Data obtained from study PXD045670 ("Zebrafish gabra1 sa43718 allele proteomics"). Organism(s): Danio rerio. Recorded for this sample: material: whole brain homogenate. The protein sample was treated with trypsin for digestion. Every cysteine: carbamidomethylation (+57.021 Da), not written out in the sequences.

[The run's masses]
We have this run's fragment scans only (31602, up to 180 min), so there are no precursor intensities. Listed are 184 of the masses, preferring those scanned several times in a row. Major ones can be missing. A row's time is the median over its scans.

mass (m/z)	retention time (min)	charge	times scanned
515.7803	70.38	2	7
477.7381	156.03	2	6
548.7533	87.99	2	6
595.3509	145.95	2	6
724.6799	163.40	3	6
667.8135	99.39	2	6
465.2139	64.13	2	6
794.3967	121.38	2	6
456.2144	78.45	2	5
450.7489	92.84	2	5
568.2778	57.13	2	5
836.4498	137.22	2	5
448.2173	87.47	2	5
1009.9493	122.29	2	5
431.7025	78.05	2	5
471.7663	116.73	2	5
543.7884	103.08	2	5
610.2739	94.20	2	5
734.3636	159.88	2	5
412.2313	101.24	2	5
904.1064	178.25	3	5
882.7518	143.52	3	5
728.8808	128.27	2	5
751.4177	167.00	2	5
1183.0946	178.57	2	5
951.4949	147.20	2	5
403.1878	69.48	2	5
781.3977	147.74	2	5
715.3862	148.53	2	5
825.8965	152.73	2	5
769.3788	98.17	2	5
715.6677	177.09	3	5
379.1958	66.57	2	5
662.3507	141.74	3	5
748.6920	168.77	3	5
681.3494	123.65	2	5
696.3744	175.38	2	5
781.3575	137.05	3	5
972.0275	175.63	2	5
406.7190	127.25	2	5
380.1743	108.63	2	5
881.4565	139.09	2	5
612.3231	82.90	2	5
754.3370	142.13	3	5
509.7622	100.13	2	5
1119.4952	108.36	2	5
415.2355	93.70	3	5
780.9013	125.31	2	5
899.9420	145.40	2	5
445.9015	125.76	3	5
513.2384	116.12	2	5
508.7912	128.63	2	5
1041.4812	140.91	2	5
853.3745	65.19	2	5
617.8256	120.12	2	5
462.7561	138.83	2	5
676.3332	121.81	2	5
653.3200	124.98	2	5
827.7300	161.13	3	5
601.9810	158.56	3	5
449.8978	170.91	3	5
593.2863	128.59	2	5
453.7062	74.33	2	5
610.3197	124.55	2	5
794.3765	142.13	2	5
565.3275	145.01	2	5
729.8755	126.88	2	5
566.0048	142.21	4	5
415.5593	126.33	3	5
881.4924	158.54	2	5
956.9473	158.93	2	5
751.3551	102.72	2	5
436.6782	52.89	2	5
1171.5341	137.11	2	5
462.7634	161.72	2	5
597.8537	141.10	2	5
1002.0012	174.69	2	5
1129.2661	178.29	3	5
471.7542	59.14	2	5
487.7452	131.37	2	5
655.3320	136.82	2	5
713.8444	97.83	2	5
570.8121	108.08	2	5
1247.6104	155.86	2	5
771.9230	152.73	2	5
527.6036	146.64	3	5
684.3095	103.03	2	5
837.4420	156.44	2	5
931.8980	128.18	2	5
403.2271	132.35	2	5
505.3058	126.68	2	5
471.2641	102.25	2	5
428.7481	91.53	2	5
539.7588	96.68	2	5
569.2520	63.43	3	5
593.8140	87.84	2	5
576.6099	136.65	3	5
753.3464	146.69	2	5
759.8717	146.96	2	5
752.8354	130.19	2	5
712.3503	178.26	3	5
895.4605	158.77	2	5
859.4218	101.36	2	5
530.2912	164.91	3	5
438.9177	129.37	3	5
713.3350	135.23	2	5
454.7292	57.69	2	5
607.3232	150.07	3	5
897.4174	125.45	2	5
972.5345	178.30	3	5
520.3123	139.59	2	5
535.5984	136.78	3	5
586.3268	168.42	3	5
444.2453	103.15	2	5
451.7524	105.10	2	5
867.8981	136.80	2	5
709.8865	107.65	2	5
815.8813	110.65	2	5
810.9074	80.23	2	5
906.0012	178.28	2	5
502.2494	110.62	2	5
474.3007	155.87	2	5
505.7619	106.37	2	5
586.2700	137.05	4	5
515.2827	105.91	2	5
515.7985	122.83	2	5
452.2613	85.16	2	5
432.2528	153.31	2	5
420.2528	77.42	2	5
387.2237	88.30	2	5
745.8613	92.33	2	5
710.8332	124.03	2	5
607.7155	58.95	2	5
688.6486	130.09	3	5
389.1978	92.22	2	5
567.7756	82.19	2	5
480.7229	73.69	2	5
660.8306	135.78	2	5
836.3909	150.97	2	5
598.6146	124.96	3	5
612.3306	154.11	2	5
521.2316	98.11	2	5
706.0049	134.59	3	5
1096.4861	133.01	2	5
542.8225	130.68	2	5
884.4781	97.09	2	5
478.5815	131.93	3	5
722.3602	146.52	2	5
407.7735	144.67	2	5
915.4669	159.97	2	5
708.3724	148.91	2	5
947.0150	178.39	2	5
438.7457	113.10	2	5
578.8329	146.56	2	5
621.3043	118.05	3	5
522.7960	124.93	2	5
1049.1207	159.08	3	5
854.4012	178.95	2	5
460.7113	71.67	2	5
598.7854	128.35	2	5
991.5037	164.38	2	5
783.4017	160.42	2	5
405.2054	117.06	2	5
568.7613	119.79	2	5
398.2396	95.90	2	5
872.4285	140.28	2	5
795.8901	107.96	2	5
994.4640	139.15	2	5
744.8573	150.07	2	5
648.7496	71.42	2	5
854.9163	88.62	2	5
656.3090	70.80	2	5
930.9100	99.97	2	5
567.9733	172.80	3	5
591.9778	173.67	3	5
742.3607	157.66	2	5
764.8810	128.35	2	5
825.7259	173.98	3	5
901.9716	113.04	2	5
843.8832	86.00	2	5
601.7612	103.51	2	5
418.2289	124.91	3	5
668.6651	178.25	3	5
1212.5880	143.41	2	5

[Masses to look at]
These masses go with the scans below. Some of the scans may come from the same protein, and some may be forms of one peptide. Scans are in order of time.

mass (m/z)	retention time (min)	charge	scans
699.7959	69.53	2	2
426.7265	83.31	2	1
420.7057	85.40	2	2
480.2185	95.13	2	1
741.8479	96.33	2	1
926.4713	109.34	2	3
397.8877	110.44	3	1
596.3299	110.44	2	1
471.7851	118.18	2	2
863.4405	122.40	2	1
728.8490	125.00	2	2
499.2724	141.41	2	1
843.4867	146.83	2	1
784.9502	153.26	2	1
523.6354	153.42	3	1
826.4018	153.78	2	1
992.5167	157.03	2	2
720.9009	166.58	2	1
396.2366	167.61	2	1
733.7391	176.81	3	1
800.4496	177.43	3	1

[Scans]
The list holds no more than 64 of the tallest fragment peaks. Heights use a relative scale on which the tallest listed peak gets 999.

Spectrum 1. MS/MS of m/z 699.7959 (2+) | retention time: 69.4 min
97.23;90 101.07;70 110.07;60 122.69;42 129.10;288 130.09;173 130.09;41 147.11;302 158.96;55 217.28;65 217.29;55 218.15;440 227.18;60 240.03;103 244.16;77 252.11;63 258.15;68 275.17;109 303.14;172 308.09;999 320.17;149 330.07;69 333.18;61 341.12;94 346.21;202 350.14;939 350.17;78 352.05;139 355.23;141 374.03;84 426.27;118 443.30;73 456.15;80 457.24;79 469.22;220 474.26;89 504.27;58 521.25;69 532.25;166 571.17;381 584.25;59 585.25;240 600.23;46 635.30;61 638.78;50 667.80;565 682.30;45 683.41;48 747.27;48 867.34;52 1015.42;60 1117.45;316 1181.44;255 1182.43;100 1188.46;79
Interpreted peaks: y1-H2O at 129.10, y1-NH3 at 130.09, y1 at 147.11, y2 at 218.15, b2-NH3 at 303.14, b2 at 320.17, y3 at 333.18, b4 at 532.25, prec-CH4SO++ at 667.80, y7 at 867.34, y9-CH4SO at 1015.42, b9-CH4SO at 1117.45, b9 at 1181.44
Suggested sequence: YRPDM[+15.9949]EEEDAK (prob. 0.99)
From: Proteasome subunit beta (psmb7, A0A8M9PQK9)

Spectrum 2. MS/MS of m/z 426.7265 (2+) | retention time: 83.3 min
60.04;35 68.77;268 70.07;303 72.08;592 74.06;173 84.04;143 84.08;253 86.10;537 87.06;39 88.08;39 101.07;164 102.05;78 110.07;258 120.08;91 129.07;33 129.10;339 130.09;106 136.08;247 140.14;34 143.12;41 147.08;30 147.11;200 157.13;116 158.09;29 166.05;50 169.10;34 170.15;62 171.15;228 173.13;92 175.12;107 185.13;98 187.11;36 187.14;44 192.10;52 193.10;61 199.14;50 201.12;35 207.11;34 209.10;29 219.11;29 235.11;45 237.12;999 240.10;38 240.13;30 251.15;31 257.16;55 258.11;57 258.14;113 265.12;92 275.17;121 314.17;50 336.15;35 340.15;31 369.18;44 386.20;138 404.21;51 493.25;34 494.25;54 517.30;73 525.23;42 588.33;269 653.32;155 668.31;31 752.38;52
Interpreted peaks: a1 at 74.06, imm(E-H2O) at 84.04, imm(K-NH3) at 84.08, imm(L/I) at 86.10, imm(Q) at 101.07, imm(E) at 102.05, y1-H2O at 129.10, y1-NH3 at 130.09, imm(Y) at 136.08, y1 at 147.11, internal AI-CO at 157.13, internal AI at 185.13, internal YA-CO at 207.11, internal YA at 235.11, a2 at 237.12, internal EQ-H2O at 240.10, y2-H2O at 257.16, internal EQ at 258.11, y2-NH3 at 258.14, b2 at 265.12, y2 at 275.17, internal AIE at 314.17, b3 at 336.15, y3-H2O at 386.20, y3 at 404.21, y4 at 517.30, y5 at 588.33
Suggested sequence: TYAIEQK (prob. 0.99)
From: Mitochondrial carrier homolog 2 (mtch2, Q9PUL9)

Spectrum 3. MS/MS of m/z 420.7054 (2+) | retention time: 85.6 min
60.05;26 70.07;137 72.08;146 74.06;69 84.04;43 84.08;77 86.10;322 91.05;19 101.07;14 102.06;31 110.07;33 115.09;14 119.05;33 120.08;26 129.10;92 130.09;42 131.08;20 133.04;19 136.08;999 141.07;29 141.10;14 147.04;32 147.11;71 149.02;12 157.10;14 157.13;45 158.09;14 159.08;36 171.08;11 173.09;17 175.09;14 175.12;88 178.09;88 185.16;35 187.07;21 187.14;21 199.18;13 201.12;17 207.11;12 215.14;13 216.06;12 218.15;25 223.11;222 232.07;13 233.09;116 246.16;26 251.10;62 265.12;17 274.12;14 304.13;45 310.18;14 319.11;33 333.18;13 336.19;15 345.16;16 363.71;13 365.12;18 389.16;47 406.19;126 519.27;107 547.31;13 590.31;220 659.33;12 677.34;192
Interpreted peaks: imm(S) at 60.05, imm(L/I) at 86.10, internal SA-CO at 131.08, imm(C(cam)) at 133.04, imm(Y) at 136.08, internal SA-H2O at 141.07, y1-NH3 at 158.09, internal SA at 159.08, y1 at 175.12, a2 at 223.11, internal CA at 232.07, b2-H2O at 233.09, y2 at 246.16, b2 at 251.10, internal IC at 274.12, b3-H2O at 304.13, internal AIC at 345.16, y3-NH3 at 389.16, y3 at 406.19, y4 at 519.27, y5 at 590.31, y6-H2O at 659.33, y6 at 677.34
Suggested sequence: YSAICAR (prob. 0.99)
From: ATP synthase F1 subunit epsilon (atp5f1e, F8W3H2)

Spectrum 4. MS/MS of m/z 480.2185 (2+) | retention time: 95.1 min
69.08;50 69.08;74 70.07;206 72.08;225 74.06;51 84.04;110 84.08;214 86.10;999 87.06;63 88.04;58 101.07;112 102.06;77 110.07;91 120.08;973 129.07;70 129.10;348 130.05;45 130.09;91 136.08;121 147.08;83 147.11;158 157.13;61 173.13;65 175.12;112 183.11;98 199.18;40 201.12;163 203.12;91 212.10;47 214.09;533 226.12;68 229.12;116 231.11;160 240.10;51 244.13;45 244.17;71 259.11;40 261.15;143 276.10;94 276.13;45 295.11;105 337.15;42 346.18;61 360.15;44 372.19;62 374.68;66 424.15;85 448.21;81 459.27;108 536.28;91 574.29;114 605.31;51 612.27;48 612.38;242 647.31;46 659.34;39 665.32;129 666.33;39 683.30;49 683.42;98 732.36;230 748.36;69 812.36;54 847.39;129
Interpreted peaks: imm(E-H2O) at 84.04, imm(K-NH3) at 84.08, imm(N) at 87.06, imm(Q) at 101.07, imm(E) at 102.06, imm(F) at 120.08, y1-H2O at 129.10, y1-NH3 at 130.09, y1 at 147.11, b2-CH4SO at 231.11, y2-NH3 at 244.13, y2 at 261.15, b2 at 295.11, y3-NH3 at 372.19, b3 at 424.15, y4 at 536.28, y5-H2O at 647.31, y5 at 665.32, y6-CH4SO at 748.36, y6 at 812.36
Suggested sequence: FM[+15.9949]EFQNK (prob. 0.99)
From: Ferritin, heavy polypeptide-like 30 (fthl30, A0AC58J2F9)
Probably co-isolated: LDGTDINGR, charge 2, m/z 480.74; its peaks: y1 at 175.12, b2 at 229.12, y3 at 346.18, y4 at 459.27, y5 at 574.29, y7 at 732.36, y8 at 847.39

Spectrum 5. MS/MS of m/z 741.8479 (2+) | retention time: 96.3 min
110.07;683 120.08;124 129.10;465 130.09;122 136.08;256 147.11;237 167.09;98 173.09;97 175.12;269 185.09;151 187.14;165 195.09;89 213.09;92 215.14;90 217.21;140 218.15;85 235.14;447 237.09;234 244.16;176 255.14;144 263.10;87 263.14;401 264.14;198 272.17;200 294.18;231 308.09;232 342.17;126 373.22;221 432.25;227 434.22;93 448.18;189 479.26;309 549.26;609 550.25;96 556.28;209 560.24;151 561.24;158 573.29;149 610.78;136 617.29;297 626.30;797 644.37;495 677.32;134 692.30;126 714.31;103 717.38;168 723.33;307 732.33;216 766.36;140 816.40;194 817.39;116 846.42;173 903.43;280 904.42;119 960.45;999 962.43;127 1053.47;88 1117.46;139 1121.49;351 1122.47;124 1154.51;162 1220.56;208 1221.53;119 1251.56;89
Interpreted peaks: y1-H2O at 129.10, y1-NH3 at 130.09, imm(Y) at 136.08, y1 at 147.11, a2 at 235.14, b2 at 263.14, y3 at 432.25, y9++ at 561.24, y10++ at 610.78, y11++ at 692.30, y6 at 717.38, y7 at 846.42, y9 at 1121.49, y10 at 1220.56
Suggested sequence: VYVCDEGVEREK (prob. 0.99)
From: Gelsolin (gsna, A0A8M9P366)

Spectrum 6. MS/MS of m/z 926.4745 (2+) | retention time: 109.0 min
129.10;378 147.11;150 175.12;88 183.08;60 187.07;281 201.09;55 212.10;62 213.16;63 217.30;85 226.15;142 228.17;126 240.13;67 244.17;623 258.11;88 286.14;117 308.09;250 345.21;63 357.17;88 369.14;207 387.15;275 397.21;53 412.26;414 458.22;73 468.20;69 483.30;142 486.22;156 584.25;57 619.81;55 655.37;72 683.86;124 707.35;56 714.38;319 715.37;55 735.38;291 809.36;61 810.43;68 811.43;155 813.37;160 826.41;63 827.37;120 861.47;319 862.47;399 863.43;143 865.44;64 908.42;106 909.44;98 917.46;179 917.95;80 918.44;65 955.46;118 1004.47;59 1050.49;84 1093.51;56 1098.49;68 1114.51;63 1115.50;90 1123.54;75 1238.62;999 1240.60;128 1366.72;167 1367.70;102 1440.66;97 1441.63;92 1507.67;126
Interpreted peaks: y1-H2O at 129.10, y1 at 147.11, b2-H2O at 183.08, internal GE at 187.07, b2 at 201.09, y2-H2O at 226.15, internal VK at 228.17, internal AAP at 240.13, y2 at 244.17, b3 at 258.11, internal GEV at 286.14, internal AGEV at 357.17, b4-H2O at 369.14, b4 at 387.15, y4 at 412.26, a5 at 458.22, b5-H2O at 468.20, y5 at 483.30, b5 at 486.22, internal PEEEV at 584.25, y12++ at 619.81, y7 at 655.37, y13++ at 683.86, prec-H2O++ at 917.46, prec-NH3++ at 917.95, b10 at 1098.49, y12 at 1238.62, y13 at 1366.72, b14 at 1440.66
Suggested sequence: EAGEVKPEEEVTAAPAPK (prob. 0.99)
From: Coatomer subunit beta (copb1, Q66HV4)

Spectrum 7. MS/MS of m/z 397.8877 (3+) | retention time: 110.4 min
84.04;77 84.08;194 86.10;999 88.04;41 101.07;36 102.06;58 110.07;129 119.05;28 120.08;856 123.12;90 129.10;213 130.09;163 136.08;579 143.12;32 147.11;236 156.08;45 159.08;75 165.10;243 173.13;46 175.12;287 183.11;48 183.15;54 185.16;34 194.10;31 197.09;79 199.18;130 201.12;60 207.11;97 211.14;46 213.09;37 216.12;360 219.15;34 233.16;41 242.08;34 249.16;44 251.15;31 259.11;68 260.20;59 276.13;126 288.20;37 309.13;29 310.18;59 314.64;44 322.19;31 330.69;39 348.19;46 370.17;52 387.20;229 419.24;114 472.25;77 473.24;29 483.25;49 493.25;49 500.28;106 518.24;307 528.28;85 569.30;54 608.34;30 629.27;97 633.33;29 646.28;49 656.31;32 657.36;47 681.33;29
Interpreted peaks: imm(K-NH3) at 84.08, imm(L/I) at 86.10, imm(H) at 110.07, y1-H2O at 129.10, y1-NH3 at 130.09, imm(Y) at 136.08, y1 at 147.11, a2 at 199.18, y2 at 310.18, internal HAL at 322.19, internal ALY at 348.19, y3 at 473.24, y8++ at 483.25, y4-NH3 at 569.30, y5 at 657.36
Suggested sequence: IIGNHALYYK (prob. 0.95)
From: 26S proteasome non-ATPase regulatory subunit 13 (psmd13, Q7ZU69)

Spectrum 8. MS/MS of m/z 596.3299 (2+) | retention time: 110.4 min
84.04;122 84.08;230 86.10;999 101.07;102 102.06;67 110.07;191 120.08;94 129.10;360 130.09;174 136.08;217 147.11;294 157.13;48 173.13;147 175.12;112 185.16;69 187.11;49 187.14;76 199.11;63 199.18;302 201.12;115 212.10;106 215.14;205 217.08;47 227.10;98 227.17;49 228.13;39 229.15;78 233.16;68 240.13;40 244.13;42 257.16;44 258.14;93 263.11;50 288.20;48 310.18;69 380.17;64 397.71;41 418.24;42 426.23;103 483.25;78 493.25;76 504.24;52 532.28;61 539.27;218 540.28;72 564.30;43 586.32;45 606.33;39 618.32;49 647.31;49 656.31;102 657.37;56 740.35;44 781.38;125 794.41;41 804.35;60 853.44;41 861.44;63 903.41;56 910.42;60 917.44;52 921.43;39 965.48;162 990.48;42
Same neutral mass as scan 7, in a different charge state and at about the same time. Recurring here: that scan's y1, y2, y5 and y8++.
Interpreted peaks: imm(K-NH3) at 84.08, imm(L/I) at 86.10, imm(H) at 110.07, y1-H2O at 129.10, y1-NH3 at 130.09, imm(Y) at 136.08, y1 at 147.11, a2 at 199.18, b2 at 227.17, y2 at 310.18, internal GNHA at 380.17, y6++ at 397.71, y8++ at 483.25, y4 at 586.32, b6 at 606.33, y5 at 657.37, y6 at 794.41, y8 at 965.48
Suggested sequence: IIGNHALYYK (prob. 0.99)
From: 26S proteasome non-ATPase regulatory subunit 13 (psmd13, Q7ZU69)

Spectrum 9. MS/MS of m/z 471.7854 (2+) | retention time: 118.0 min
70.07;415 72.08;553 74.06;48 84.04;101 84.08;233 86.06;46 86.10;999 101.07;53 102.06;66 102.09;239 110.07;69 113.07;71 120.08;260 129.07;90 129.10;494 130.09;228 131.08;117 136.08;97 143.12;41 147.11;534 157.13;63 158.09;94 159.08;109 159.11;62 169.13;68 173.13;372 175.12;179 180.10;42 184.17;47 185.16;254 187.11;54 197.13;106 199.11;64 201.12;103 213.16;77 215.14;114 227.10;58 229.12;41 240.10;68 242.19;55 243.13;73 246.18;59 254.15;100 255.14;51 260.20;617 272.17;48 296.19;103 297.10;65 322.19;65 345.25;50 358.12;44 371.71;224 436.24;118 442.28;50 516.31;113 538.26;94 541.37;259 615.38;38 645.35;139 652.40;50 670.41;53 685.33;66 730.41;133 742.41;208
Interpreted peaks: imm(V) at 72.08, imm(Q-NH3) at 84.04, imm(K-NH3) at 84.08, imm(L/I) at 86.10, imm(Q) at 101.07, y1-H2O at 129.10, y1-NH3 at 130.09, y1 at 147.11, a2 at 185.16, b2 at 213.16, y2-H2O at 242.19, y2 at 260.20, y4 at 516.31, y5 at 615.38, y6 at 730.41
Suggested sequence: VLDVQQIK (prob. 0.99)
From: 26S proteasome non-ATPase regulatory subunit 13 (psmd13, Q7ZU69)

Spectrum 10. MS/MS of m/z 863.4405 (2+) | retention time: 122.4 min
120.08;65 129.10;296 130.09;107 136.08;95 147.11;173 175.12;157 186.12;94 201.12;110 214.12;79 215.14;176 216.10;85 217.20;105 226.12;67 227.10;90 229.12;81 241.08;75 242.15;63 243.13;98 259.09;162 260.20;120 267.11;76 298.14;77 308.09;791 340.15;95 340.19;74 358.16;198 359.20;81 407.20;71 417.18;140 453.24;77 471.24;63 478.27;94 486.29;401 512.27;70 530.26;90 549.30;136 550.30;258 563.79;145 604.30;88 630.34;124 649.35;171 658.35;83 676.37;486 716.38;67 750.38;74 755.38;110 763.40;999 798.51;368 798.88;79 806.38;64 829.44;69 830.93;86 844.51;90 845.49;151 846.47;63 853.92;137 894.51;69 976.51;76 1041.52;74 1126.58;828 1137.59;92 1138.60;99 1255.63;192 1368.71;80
Interpreted peaks: y1 at 175.12, b2-H2O at 241.08, b2 at 259.09, internal EPA at 298.14, b3-H2O at 340.15, internal LEP at 340.19, b3 at 358.16, y3 at 359.20, b4-H2O at 453.24, b4 at 471.24, y10++ at 563.79, y6 at 716.38, y10 at 1126.58, y11 at 1255.63, y12 at 1368.71
Suggested sequence: EEVLEPAELDNKPSR (prob. 0.99)
From: Huntingtin (htt, A0A8M3AIT6)

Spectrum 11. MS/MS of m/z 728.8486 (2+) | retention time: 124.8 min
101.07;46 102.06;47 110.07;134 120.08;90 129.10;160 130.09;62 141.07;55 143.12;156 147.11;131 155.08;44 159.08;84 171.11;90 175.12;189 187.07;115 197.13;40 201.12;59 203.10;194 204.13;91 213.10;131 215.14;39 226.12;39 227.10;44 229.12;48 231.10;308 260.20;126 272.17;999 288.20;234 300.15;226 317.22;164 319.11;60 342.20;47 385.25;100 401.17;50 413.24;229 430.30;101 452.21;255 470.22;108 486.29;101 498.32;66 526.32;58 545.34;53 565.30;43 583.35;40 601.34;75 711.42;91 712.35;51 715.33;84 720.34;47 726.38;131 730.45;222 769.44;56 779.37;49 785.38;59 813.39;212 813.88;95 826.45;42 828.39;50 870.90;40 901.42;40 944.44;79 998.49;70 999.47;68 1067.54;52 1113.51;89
Interpreted peaks: imm(Q) at 101.07, imm(E) at 102.06, y1 at 175.12, a2 at 203.10, b2 at 231.10, y2 at 272.17, y6 at 726.38, y9 at 998.49, y10 at 1113.51
Suggested sequence: TEIDGQSPELDPR (prob. 0.99)
From: Actin-binding LIM protein 2 isoform X1 (ablim2, A0AC58GXT7)

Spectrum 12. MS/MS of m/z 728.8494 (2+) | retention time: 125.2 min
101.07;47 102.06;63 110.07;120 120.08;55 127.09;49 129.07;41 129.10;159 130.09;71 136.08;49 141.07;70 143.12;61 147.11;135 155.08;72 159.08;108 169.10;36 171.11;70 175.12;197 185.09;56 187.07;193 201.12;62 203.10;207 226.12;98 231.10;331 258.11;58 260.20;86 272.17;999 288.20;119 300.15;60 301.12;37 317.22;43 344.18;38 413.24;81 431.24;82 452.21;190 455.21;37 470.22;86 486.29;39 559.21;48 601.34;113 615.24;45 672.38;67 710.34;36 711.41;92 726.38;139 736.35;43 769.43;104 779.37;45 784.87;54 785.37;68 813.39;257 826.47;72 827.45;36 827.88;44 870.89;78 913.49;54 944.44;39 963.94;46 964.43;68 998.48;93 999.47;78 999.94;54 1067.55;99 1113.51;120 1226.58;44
Same precursor as scan 11 and at about the same time. The peaks in common include scan 11's b2, y1, y2, y6, y9 and y10.
Interpreted peaks: imm(Q) at 101.07, imm(E) at 102.06, y1 at 175.12, a2 at 203.10, b2 at 231.10, y2 at 272.17, internal DGQ at 301.12, b3 at 344.18, internal PELD at 455.21, y6 at 726.38, y9 at 998.48, y10 at 1113.51, y11 at 1226.58
Suggested sequence: TEIDGQSPELDPR (prob. 0.99)
From: Actin-binding LIM protein 2 isoform X1 (ablim2, A0AC58GXT7)

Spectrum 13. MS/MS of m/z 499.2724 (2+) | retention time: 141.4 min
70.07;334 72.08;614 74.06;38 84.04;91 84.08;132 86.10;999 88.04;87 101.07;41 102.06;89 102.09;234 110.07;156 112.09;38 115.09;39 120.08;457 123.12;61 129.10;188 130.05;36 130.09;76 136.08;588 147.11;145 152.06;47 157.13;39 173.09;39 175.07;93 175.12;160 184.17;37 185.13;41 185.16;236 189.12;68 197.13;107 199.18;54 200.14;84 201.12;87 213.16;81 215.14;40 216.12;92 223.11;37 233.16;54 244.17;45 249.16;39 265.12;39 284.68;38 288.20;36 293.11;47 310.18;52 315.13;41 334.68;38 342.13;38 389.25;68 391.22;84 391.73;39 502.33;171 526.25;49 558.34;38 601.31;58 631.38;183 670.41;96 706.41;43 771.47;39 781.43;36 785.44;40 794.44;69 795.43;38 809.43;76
Interpreted peaks: imm(P) at 70.07, imm(V) at 72.08, imm(K-NH3) at 84.08, imm(L/I) at 86.10, imm(F) at 120.08, y1-H2O at 129.10, y1-NH3 at 130.09, imm(Y) at 136.08, y1 at 147.11, internal PV at 197.13, internal LS at 201.12, y2 at 310.18, y6 at 706.41
Suggested sequence: SGFLSPVYK (prob. 0.90)
From: Protein ELFN1 (elfn1b, A0AC58JG61)

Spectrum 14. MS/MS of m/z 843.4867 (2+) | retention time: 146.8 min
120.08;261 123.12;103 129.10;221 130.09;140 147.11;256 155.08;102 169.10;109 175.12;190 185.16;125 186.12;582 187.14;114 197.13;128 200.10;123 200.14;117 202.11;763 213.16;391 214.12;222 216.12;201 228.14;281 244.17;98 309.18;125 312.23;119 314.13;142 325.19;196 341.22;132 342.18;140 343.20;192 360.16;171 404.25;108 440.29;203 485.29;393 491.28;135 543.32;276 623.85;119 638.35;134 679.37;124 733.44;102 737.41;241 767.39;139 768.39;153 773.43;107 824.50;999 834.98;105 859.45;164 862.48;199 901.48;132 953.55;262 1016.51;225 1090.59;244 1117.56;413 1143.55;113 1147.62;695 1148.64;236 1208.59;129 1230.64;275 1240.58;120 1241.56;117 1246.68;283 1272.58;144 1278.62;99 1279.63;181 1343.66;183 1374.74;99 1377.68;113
Interpreted peaks: y1 at 175.12, a2 at 185.16, b2 at 213.16, b3 at 312.23, internal LVQ at 341.22, b4 at 440.29, y5 at 543.32, y12++ at 623.85, y13-NH3++ at 679.37, b7 at 733.44, y14++ at 737.41, y8 at 824.50, prec-NH3++ at 834.98, b8 at 862.48, y9 at 953.55, y10 at 1090.59, y11 at 1147.62, y12 at 1246.68, y13 at 1374.74
Suggested sequence: VLVQVGHEPLAPTLGR (prob. 0.99)
From: Mitochondrial carrier homolog 2 (mtch2, Q9PUL9)
Probably co-isolated: NVQAEEM[+15.9949]VEFSSGLK, charge 2, m/z 842.40; its peaks: y1 at 147.11, b2 at 214.12, b3 at 342.18, y4 at 404.25, y5 at 491.28, y6 at 638.35, y7 at 767.39

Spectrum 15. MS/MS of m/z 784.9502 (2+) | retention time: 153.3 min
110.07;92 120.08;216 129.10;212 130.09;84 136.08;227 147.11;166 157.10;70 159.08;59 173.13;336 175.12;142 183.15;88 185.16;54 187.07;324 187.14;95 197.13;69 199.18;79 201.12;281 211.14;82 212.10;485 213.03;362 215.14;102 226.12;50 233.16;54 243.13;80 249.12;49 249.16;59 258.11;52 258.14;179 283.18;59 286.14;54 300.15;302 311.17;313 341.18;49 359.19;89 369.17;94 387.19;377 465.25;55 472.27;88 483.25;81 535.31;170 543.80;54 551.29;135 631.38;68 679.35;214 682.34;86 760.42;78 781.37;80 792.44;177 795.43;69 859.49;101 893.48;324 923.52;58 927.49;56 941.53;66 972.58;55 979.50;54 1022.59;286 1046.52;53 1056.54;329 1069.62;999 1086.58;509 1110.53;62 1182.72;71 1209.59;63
Interpreted peaks: y1-H2O at 129.10, y1-NH3 at 130.09, y1 at 147.11, a2 at 173.13, b2 at 201.12, b3 at 258.14, internal LGE at 300.15, a4 at 359.19, b4-H2O at 369.17, b4 at 387.19, y9++ at 535.31, internal PIVENE at 682.34, y6 at 760.42, y7 at 859.49, y9 at 1069.62
Suggested sequence: SLGEIPIVENELKK (prob. 0.99)
From: Coatomer subunit beta (copb1, Q66HV4)

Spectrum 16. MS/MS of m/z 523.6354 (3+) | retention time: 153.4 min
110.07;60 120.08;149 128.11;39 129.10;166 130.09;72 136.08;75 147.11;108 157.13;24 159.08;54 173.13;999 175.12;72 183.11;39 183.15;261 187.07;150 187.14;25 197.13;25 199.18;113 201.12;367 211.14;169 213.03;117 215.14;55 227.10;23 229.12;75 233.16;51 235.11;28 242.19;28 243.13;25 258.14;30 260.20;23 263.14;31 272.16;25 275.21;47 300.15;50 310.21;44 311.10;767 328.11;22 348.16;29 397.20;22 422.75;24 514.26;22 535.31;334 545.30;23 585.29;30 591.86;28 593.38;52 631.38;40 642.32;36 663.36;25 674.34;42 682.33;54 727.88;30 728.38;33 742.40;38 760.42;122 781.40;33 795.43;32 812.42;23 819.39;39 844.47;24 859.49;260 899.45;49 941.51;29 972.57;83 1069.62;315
The same neutral mass as scan 15, at another charge and at about the same time. Recurring here: that scan's b2, b3, y1, y6, y7, y9 and y9++.
Interpreted peaks: y1-H2O at 129.10, y1-NH3 at 130.09, y1 at 147.11, internal GE-CO at 159.08, a2 at 173.13, b2-H2O at 183.11, internal IP-CO at 183.15, internal GE at 187.07, b2 at 201.12, internal IP at 211.14, internal EI-CO at 215.14, internal VE at 229.12, internal LK at 242.19, internal EI at 243.13, b3 at 258.14, y2 at 275.21, internal LGE at 300.15, internal PIV at 310.21, internal GEIP at 397.20, y9++ at 535.31, y10++ at 591.86, y5 at 631.38, y6-H2O at 742.40, y6 at 760.42, y7 at 859.49, y8 at 972.57, y9 at 1069.62
Suggested sequence: SLGEIPIVENELKK (prob. 0.99)
From: Coatomer subunit beta (copb1, Q66HV4)

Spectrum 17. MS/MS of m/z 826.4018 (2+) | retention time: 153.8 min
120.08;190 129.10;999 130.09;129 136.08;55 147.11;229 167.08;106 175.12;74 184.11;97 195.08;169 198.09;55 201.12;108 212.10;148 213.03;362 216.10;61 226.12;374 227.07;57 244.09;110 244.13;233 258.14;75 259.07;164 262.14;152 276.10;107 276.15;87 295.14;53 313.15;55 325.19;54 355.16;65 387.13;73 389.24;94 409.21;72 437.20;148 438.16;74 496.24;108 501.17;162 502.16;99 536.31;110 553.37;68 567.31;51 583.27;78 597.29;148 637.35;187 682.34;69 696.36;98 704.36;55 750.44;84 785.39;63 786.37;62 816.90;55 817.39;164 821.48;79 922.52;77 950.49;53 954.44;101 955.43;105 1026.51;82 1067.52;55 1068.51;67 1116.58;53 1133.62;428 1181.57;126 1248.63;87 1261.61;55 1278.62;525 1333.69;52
Interpreted peaks: imm(F) at 120.08, y1-H2O at 129.10, y1-NH3 at 130.09, y1 at 147.11, b2-CH4SO at 212.10, y2-H2O at 258.14, b2-NH3 at 259.07, b2 at 276.10, y2 at 276.15, internal PNT-H2O at 295.14, internal PNT at 313.15, b3-NH3 at 387.13, y3 at 389.24, b4-H2O at 501.17, b4-NH3 at 502.16, y4 at 536.31, y10++ at 567.31, y5 at 637.35, y6 at 750.44, prec-H2O++ at 817.39, y7 at 821.48, y8 at 922.52, y10-NH3 at 1116.58, y10 at 1133.62, y11 at 1248.63
Suggested sequence: QM[+15.9949]QDPNTAITFLEK (prob. 0.99)
From: 26S proteasome non-ATPase regulatory subunit 13 (psmd13, Q7ZU69)

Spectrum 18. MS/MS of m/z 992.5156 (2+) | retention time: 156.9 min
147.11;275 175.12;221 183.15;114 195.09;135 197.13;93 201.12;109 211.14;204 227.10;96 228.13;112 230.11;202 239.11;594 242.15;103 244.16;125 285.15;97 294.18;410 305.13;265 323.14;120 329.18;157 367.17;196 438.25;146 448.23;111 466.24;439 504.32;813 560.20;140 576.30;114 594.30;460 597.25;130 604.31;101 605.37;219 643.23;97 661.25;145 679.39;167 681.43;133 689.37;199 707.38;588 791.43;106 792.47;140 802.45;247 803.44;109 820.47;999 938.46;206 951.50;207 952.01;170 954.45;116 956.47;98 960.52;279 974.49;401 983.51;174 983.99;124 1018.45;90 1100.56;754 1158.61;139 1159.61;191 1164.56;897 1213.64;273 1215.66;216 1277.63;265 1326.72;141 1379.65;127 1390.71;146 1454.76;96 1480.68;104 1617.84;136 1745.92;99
Interpreted peaks: y1 at 147.11, internal LP-CO at 183.15, internal LP at 211.14, internal PE at 227.10, internal QV at 228.13, internal TQ at 230.11, b2 at 239.11, internal QI at 242.15, y2 at 294.18, internal TQV at 329.18, b3 at 367.17, b4-H2O at 448.23, b4 at 466.24, y4 at 504.32, internal PEM[+15.9949]GE at 560.20, b5-H2O at 576.30, b5 at 594.30, y5 at 605.37, internal PEM[+15.9949]GET at 661.25, a6 at 679.39, b6-H2O at 689.37, b6 at 707.38, y7 at 791.43, a7 at 792.47, b7-H2O at 802.45, b7-NH3 at 803.44, b7 at 820.47, y8 at 938.46, prec-CH4SO++ at 960.52, prec-H2O++ at 983.51, prec-NH3++ at 983.99, y10-CH4SO at 1100.56, y10 at 1164.56, y11-CH4SO at 1213.64, y11 at 1277.63, y12-CH4SO at 1326.72, b12 at 1379.65, y12 at 1390.71, b13 at 1480.68, y14 at 1617.84, y15 at 1745.92
Suggested sequence: HTQVQILPEM[+15.9949]GETPLFK (prob. 0.99)
From: Gelsolin (gsna, A0A8M9P366)

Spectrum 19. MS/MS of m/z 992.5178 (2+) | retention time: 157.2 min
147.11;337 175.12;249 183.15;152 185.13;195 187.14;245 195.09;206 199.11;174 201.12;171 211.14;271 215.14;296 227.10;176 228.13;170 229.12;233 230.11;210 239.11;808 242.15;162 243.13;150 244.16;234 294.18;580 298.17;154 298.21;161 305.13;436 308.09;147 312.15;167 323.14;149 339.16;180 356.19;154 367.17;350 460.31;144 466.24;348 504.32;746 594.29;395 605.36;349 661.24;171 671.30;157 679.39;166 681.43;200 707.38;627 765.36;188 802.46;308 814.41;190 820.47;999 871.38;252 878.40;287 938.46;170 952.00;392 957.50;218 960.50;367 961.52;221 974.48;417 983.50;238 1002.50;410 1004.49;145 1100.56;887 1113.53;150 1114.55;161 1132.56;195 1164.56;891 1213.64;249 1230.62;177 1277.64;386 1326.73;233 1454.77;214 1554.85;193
The same precursor as scan 18 and at about the same time. Shared peaks include that scan's b7, y1, y2, y4, y5, y8, y10 and y11.
Interpreted peaks: y1 at 147.11, internal LP-CO at 183.15, internal TP at 199.11, internal LP at 211.14, internal PE at 227.10, internal QV at 228.13, internal TQ at 230.11, b2 at 239.11, internal QI at 242.15, y2 at 294.18, internal QVQ at 356.19, b3 at 367.17, b4 at 466.24, y4 at 504.32, b5 at 594.29, y5 at 605.36, internal PEM[+15.9949]GET at 661.24, b6 at 707.38, b7-H2O at 802.46, b7 at 820.47, y8 at 938.46, prec-H2O++ at 983.50, y10-CH4SO at 1100.56, y10 at 1164.56, y11-CH4SO at 1213.64, y11 at 1277.64, y12-CH4SO at 1326.73
Suggested sequence: HTQVQILPEM[+15.9949]GETPLFK (prob. 0.99)
From: Gelsolin (gsna, A0A8M9P366)

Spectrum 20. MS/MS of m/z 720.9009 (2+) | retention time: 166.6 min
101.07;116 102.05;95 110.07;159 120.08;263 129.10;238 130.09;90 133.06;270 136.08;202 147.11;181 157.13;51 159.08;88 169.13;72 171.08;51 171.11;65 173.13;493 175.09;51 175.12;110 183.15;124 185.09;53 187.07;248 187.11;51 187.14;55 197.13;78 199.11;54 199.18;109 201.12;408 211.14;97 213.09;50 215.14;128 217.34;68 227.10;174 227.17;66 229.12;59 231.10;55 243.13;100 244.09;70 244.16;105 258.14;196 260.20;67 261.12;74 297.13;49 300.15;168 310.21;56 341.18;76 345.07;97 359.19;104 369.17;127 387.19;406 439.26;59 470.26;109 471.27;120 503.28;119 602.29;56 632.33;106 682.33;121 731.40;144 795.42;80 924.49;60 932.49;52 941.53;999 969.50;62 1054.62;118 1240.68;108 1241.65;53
Compared with scan 16, the neutral mass is about 128.10 Da lighter. Recurring here: that scan's b2, b3 and y1. Shifted by that mass, divided by the ion's charge: that scan's y5 to 503.28 (y4 here), y6 to 632.33 (y5 here), y7 to 731.40 (y6 here), y9 to 941.53 (y8 here), y9++ to 471.27 (y8++ here).
Interpreted peaks: imm(E) at 102.05, y1-H2O at 129.10, y1-NH3 at 130.09, y1 at 147.11, internal GE-CO at 159.08, internal LG at 171.11, a2 at 173.13, internal IP-CO at 183.15, internal GE at 187.07, b2 at 201.12, internal IP at 211.14, internal EI-CO at 215.14, internal VE at 229.12, internal EI at 243.13, internal EN at 244.09, b3 at 258.14, y2 at 260.20, internal LGE at 300.15, internal PIV at 310.21, a4 at 359.19, b4-H2O at 369.17, b4 at 387.19, internal PIVE at 439.26, y8++ at 471.27, y4 at 503.28, y5 at 632.33, internal PIVENE at 682.33, y6 at 731.40, y8-NH3 at 924.49, y8 at 941.53, y9 at 1054.62, y11 at 1240.68
Suggested sequence: SLGEIPIVENELK (prob. 0.99)
From: Coatomer subunit beta (copb1, Q66HV4)

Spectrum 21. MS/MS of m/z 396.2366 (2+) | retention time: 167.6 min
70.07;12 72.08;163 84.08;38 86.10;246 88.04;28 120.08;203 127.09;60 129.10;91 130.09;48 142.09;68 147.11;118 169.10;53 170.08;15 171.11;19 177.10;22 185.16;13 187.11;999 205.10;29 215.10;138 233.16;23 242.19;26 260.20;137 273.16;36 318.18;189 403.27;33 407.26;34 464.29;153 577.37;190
Interpreted peaks: imm(V) at 72.08, imm(K-NH3) at 84.08, imm(L/I) at 86.10, a1 at 88.04, imm(F) at 120.08, y1-H2O at 129.10, y1-NH3 at 130.09, y1 at 147.11, internal LG at 171.11, internal GF-CO at 177.10, a2 at 187.11, internal GF at 205.10, b2 at 215.10, y2-H2O at 242.19, y2 at 260.20, internal LGF at 318.18, y3 at 407.26, y4 at 464.29, y5 at 577.37
Suggested sequence: DVLGFLK (prob. 0.99)
From: 26S proteasome non-ATPase regulatory subunit 13 (psmd13, Q7ZU69)

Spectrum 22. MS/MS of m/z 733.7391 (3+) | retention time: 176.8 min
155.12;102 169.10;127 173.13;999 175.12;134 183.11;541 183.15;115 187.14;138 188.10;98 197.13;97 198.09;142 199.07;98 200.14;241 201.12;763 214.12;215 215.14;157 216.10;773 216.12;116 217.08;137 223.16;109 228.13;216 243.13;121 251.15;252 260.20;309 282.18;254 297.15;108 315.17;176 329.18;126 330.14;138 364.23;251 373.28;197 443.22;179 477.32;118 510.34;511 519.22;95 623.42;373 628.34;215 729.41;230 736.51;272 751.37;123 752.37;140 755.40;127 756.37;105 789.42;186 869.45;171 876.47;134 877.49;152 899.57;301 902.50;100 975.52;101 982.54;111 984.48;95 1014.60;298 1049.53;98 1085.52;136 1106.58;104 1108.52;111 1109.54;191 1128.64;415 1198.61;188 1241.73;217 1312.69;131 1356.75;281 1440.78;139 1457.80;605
Interpreted peaks: a2 at 173.13, b2-H2O at 183.11, y3++ at 187.14, internal NT-CO at 188.10, internal IT-H2O at 197.13, internal NT-H2O at 198.09, internal TD-H2O at 199.07, internal NI-CO at 200.14, b2 at 201.12, internal VN at 214.12, internal IT at 215.14, internal NT at 216.10, internal TD at 217.08, internal LH-CO at 223.16, internal NI at 228.13, internal LH at 251.15, y2 at 260.20, b3-H2O at 282.18, internal TVN-H2O at 297.15, internal TVN at 315.17, internal TNI at 329.18, internal NTN at 330.14, internal LLH at 364.23, y3 at 373.28, internal NTNI at 443.22, internal LLHI at 477.32, y4 at 510.34, y5 at 623.42, y12++ at 729.41, y6 at 736.51, y7 at 899.57, y8 at 1014.60, y9 at 1128.64, y10 at 1241.73, y11 at 1356.75, y12-NH3 at 1440.78, y12 at 1457.80
Suggested sequence: VTVNTNITDLNDYLLHILK (prob. 0.99)
From: Coatomer subunit beta (copb1, Q66HV4)

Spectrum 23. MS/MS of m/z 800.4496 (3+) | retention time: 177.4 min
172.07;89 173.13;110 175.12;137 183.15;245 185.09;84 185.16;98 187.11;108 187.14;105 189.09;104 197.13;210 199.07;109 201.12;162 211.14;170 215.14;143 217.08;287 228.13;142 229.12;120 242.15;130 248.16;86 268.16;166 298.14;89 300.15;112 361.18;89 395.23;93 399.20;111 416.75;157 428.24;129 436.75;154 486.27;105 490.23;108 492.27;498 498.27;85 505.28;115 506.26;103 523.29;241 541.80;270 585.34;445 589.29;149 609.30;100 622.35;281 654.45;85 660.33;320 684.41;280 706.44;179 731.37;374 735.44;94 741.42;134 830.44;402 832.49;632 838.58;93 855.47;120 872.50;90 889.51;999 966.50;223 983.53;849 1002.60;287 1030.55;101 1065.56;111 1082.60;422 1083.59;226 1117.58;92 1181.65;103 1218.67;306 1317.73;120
Interpreted peaks: internal GN at 172.07, internal PI-CO at 183.15, internal VS at 187.11, internal SE-CO at 189.09, b2 at 197.13, internal SE-H2O at 199.07, internal PI at 211.14, internal SE at 217.08, internal QV at 228.13, internal IQ at 242.15, y2 at 248.16, internal LGP at 268.16, internal ELG at 300.15, y3 at 395.23, internal QVGN at 399.20, y7++ at 416.75, y8-NH3++ at 436.75, internal PFIQ at 486.27, y4-H2O at 505.28, y4-NH3 at 506.26, y4 at 523.29, b5 at 585.34, y5 at 622.35, b6 at 684.41, y6 at 735.44, b7 at 741.42, y7 at 832.49, b8 at 855.47, y8-NH3 at 872.50, y8 at 889.51, b9-NH3 at 966.50, b9 at 983.53, y9 at 1002.60, b10-NH3 at 1065.56, b10 at 1082.60, y11 at 1218.67, y12 at 1317.73
Suggested sequence: VPFIQVGNQVVSELGPIVQFTK (prob. 0.95)
From: Metaxin-2 (mtx2, Q6WFZ4)

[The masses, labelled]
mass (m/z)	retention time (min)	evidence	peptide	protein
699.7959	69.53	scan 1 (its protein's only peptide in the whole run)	YRPDM[+15.9949]EEEDAK	psmb7 (rests on one peptide)
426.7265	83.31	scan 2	TYAIEQK	mtch2
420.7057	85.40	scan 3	YSAICAR	atp5f1e
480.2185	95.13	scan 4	FM[+15.9949]EFQNK	fthl30
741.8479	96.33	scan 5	VYVCDEGVEREK	gsna
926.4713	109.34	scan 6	EAGEVKPEEEVTAAPAPK	copb1
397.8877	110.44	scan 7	IIGNHALYYK	psmd13
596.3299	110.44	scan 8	IIGNHALYYK	psmd13
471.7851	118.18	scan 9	VLDVQQIK	psmd13
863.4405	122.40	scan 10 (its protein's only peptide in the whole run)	EEVLEPAELDNKPSR	htt (rests on one peptide)
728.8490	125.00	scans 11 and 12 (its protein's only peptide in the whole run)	TEIDGQSPELDPR	ablim2 (rests on one peptide)
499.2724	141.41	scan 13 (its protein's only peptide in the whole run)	SGFLSPVYK	elfn1b (rests on one peptide)
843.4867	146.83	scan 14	VLVQVGHEPLAPTLGR	mtch2
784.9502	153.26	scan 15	SLGEIPIVENELKK	copb1
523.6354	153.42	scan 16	SLGEIPIVENELKK	copb1
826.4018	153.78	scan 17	QM[+15.9949]QDPNTAITFLEK	psmd13
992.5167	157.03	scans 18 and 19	HTQVQILPEM[+15.9949]GETPLFK	gsna
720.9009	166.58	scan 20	SLGEIPIVENELK	copb1
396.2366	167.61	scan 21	DVLGFLK	psmd13
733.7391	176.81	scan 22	VTVNTNITDLNDYLLHILK	copb1
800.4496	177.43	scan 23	VPFIQVGNQVVSELGPIVQFTK	mtx2

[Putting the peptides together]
- Scans 2 and 14: 2 peptides of Mitochondrial carrier homolog 2 (mtch2, Q9PUL9). These scans cover residues 26-41 and 291-297 of its 300 residues.
- Scans 5, 18 and 19: 2 peptides of Gelsolin (gsna, A0A8M9P366). These scans cover residues 206-217 and 322-338 of its 738 residues.
- Scans 6, 15, 16, 20 and 22: 4 peptides of Coatomer subunit beta (copb1, Q66HV4). These scans cover residues 482-513 and 853-871 of its 953 residues.
- Scans 7, 8, 9, 17 and 21: 4 peptides of 26S proteasome non-ATPase regulatory subunit 13 (psmd13, Q7ZU69). These scans cover residues 3-9, 88-101, 167-176 and 342-349 of its 378 residues.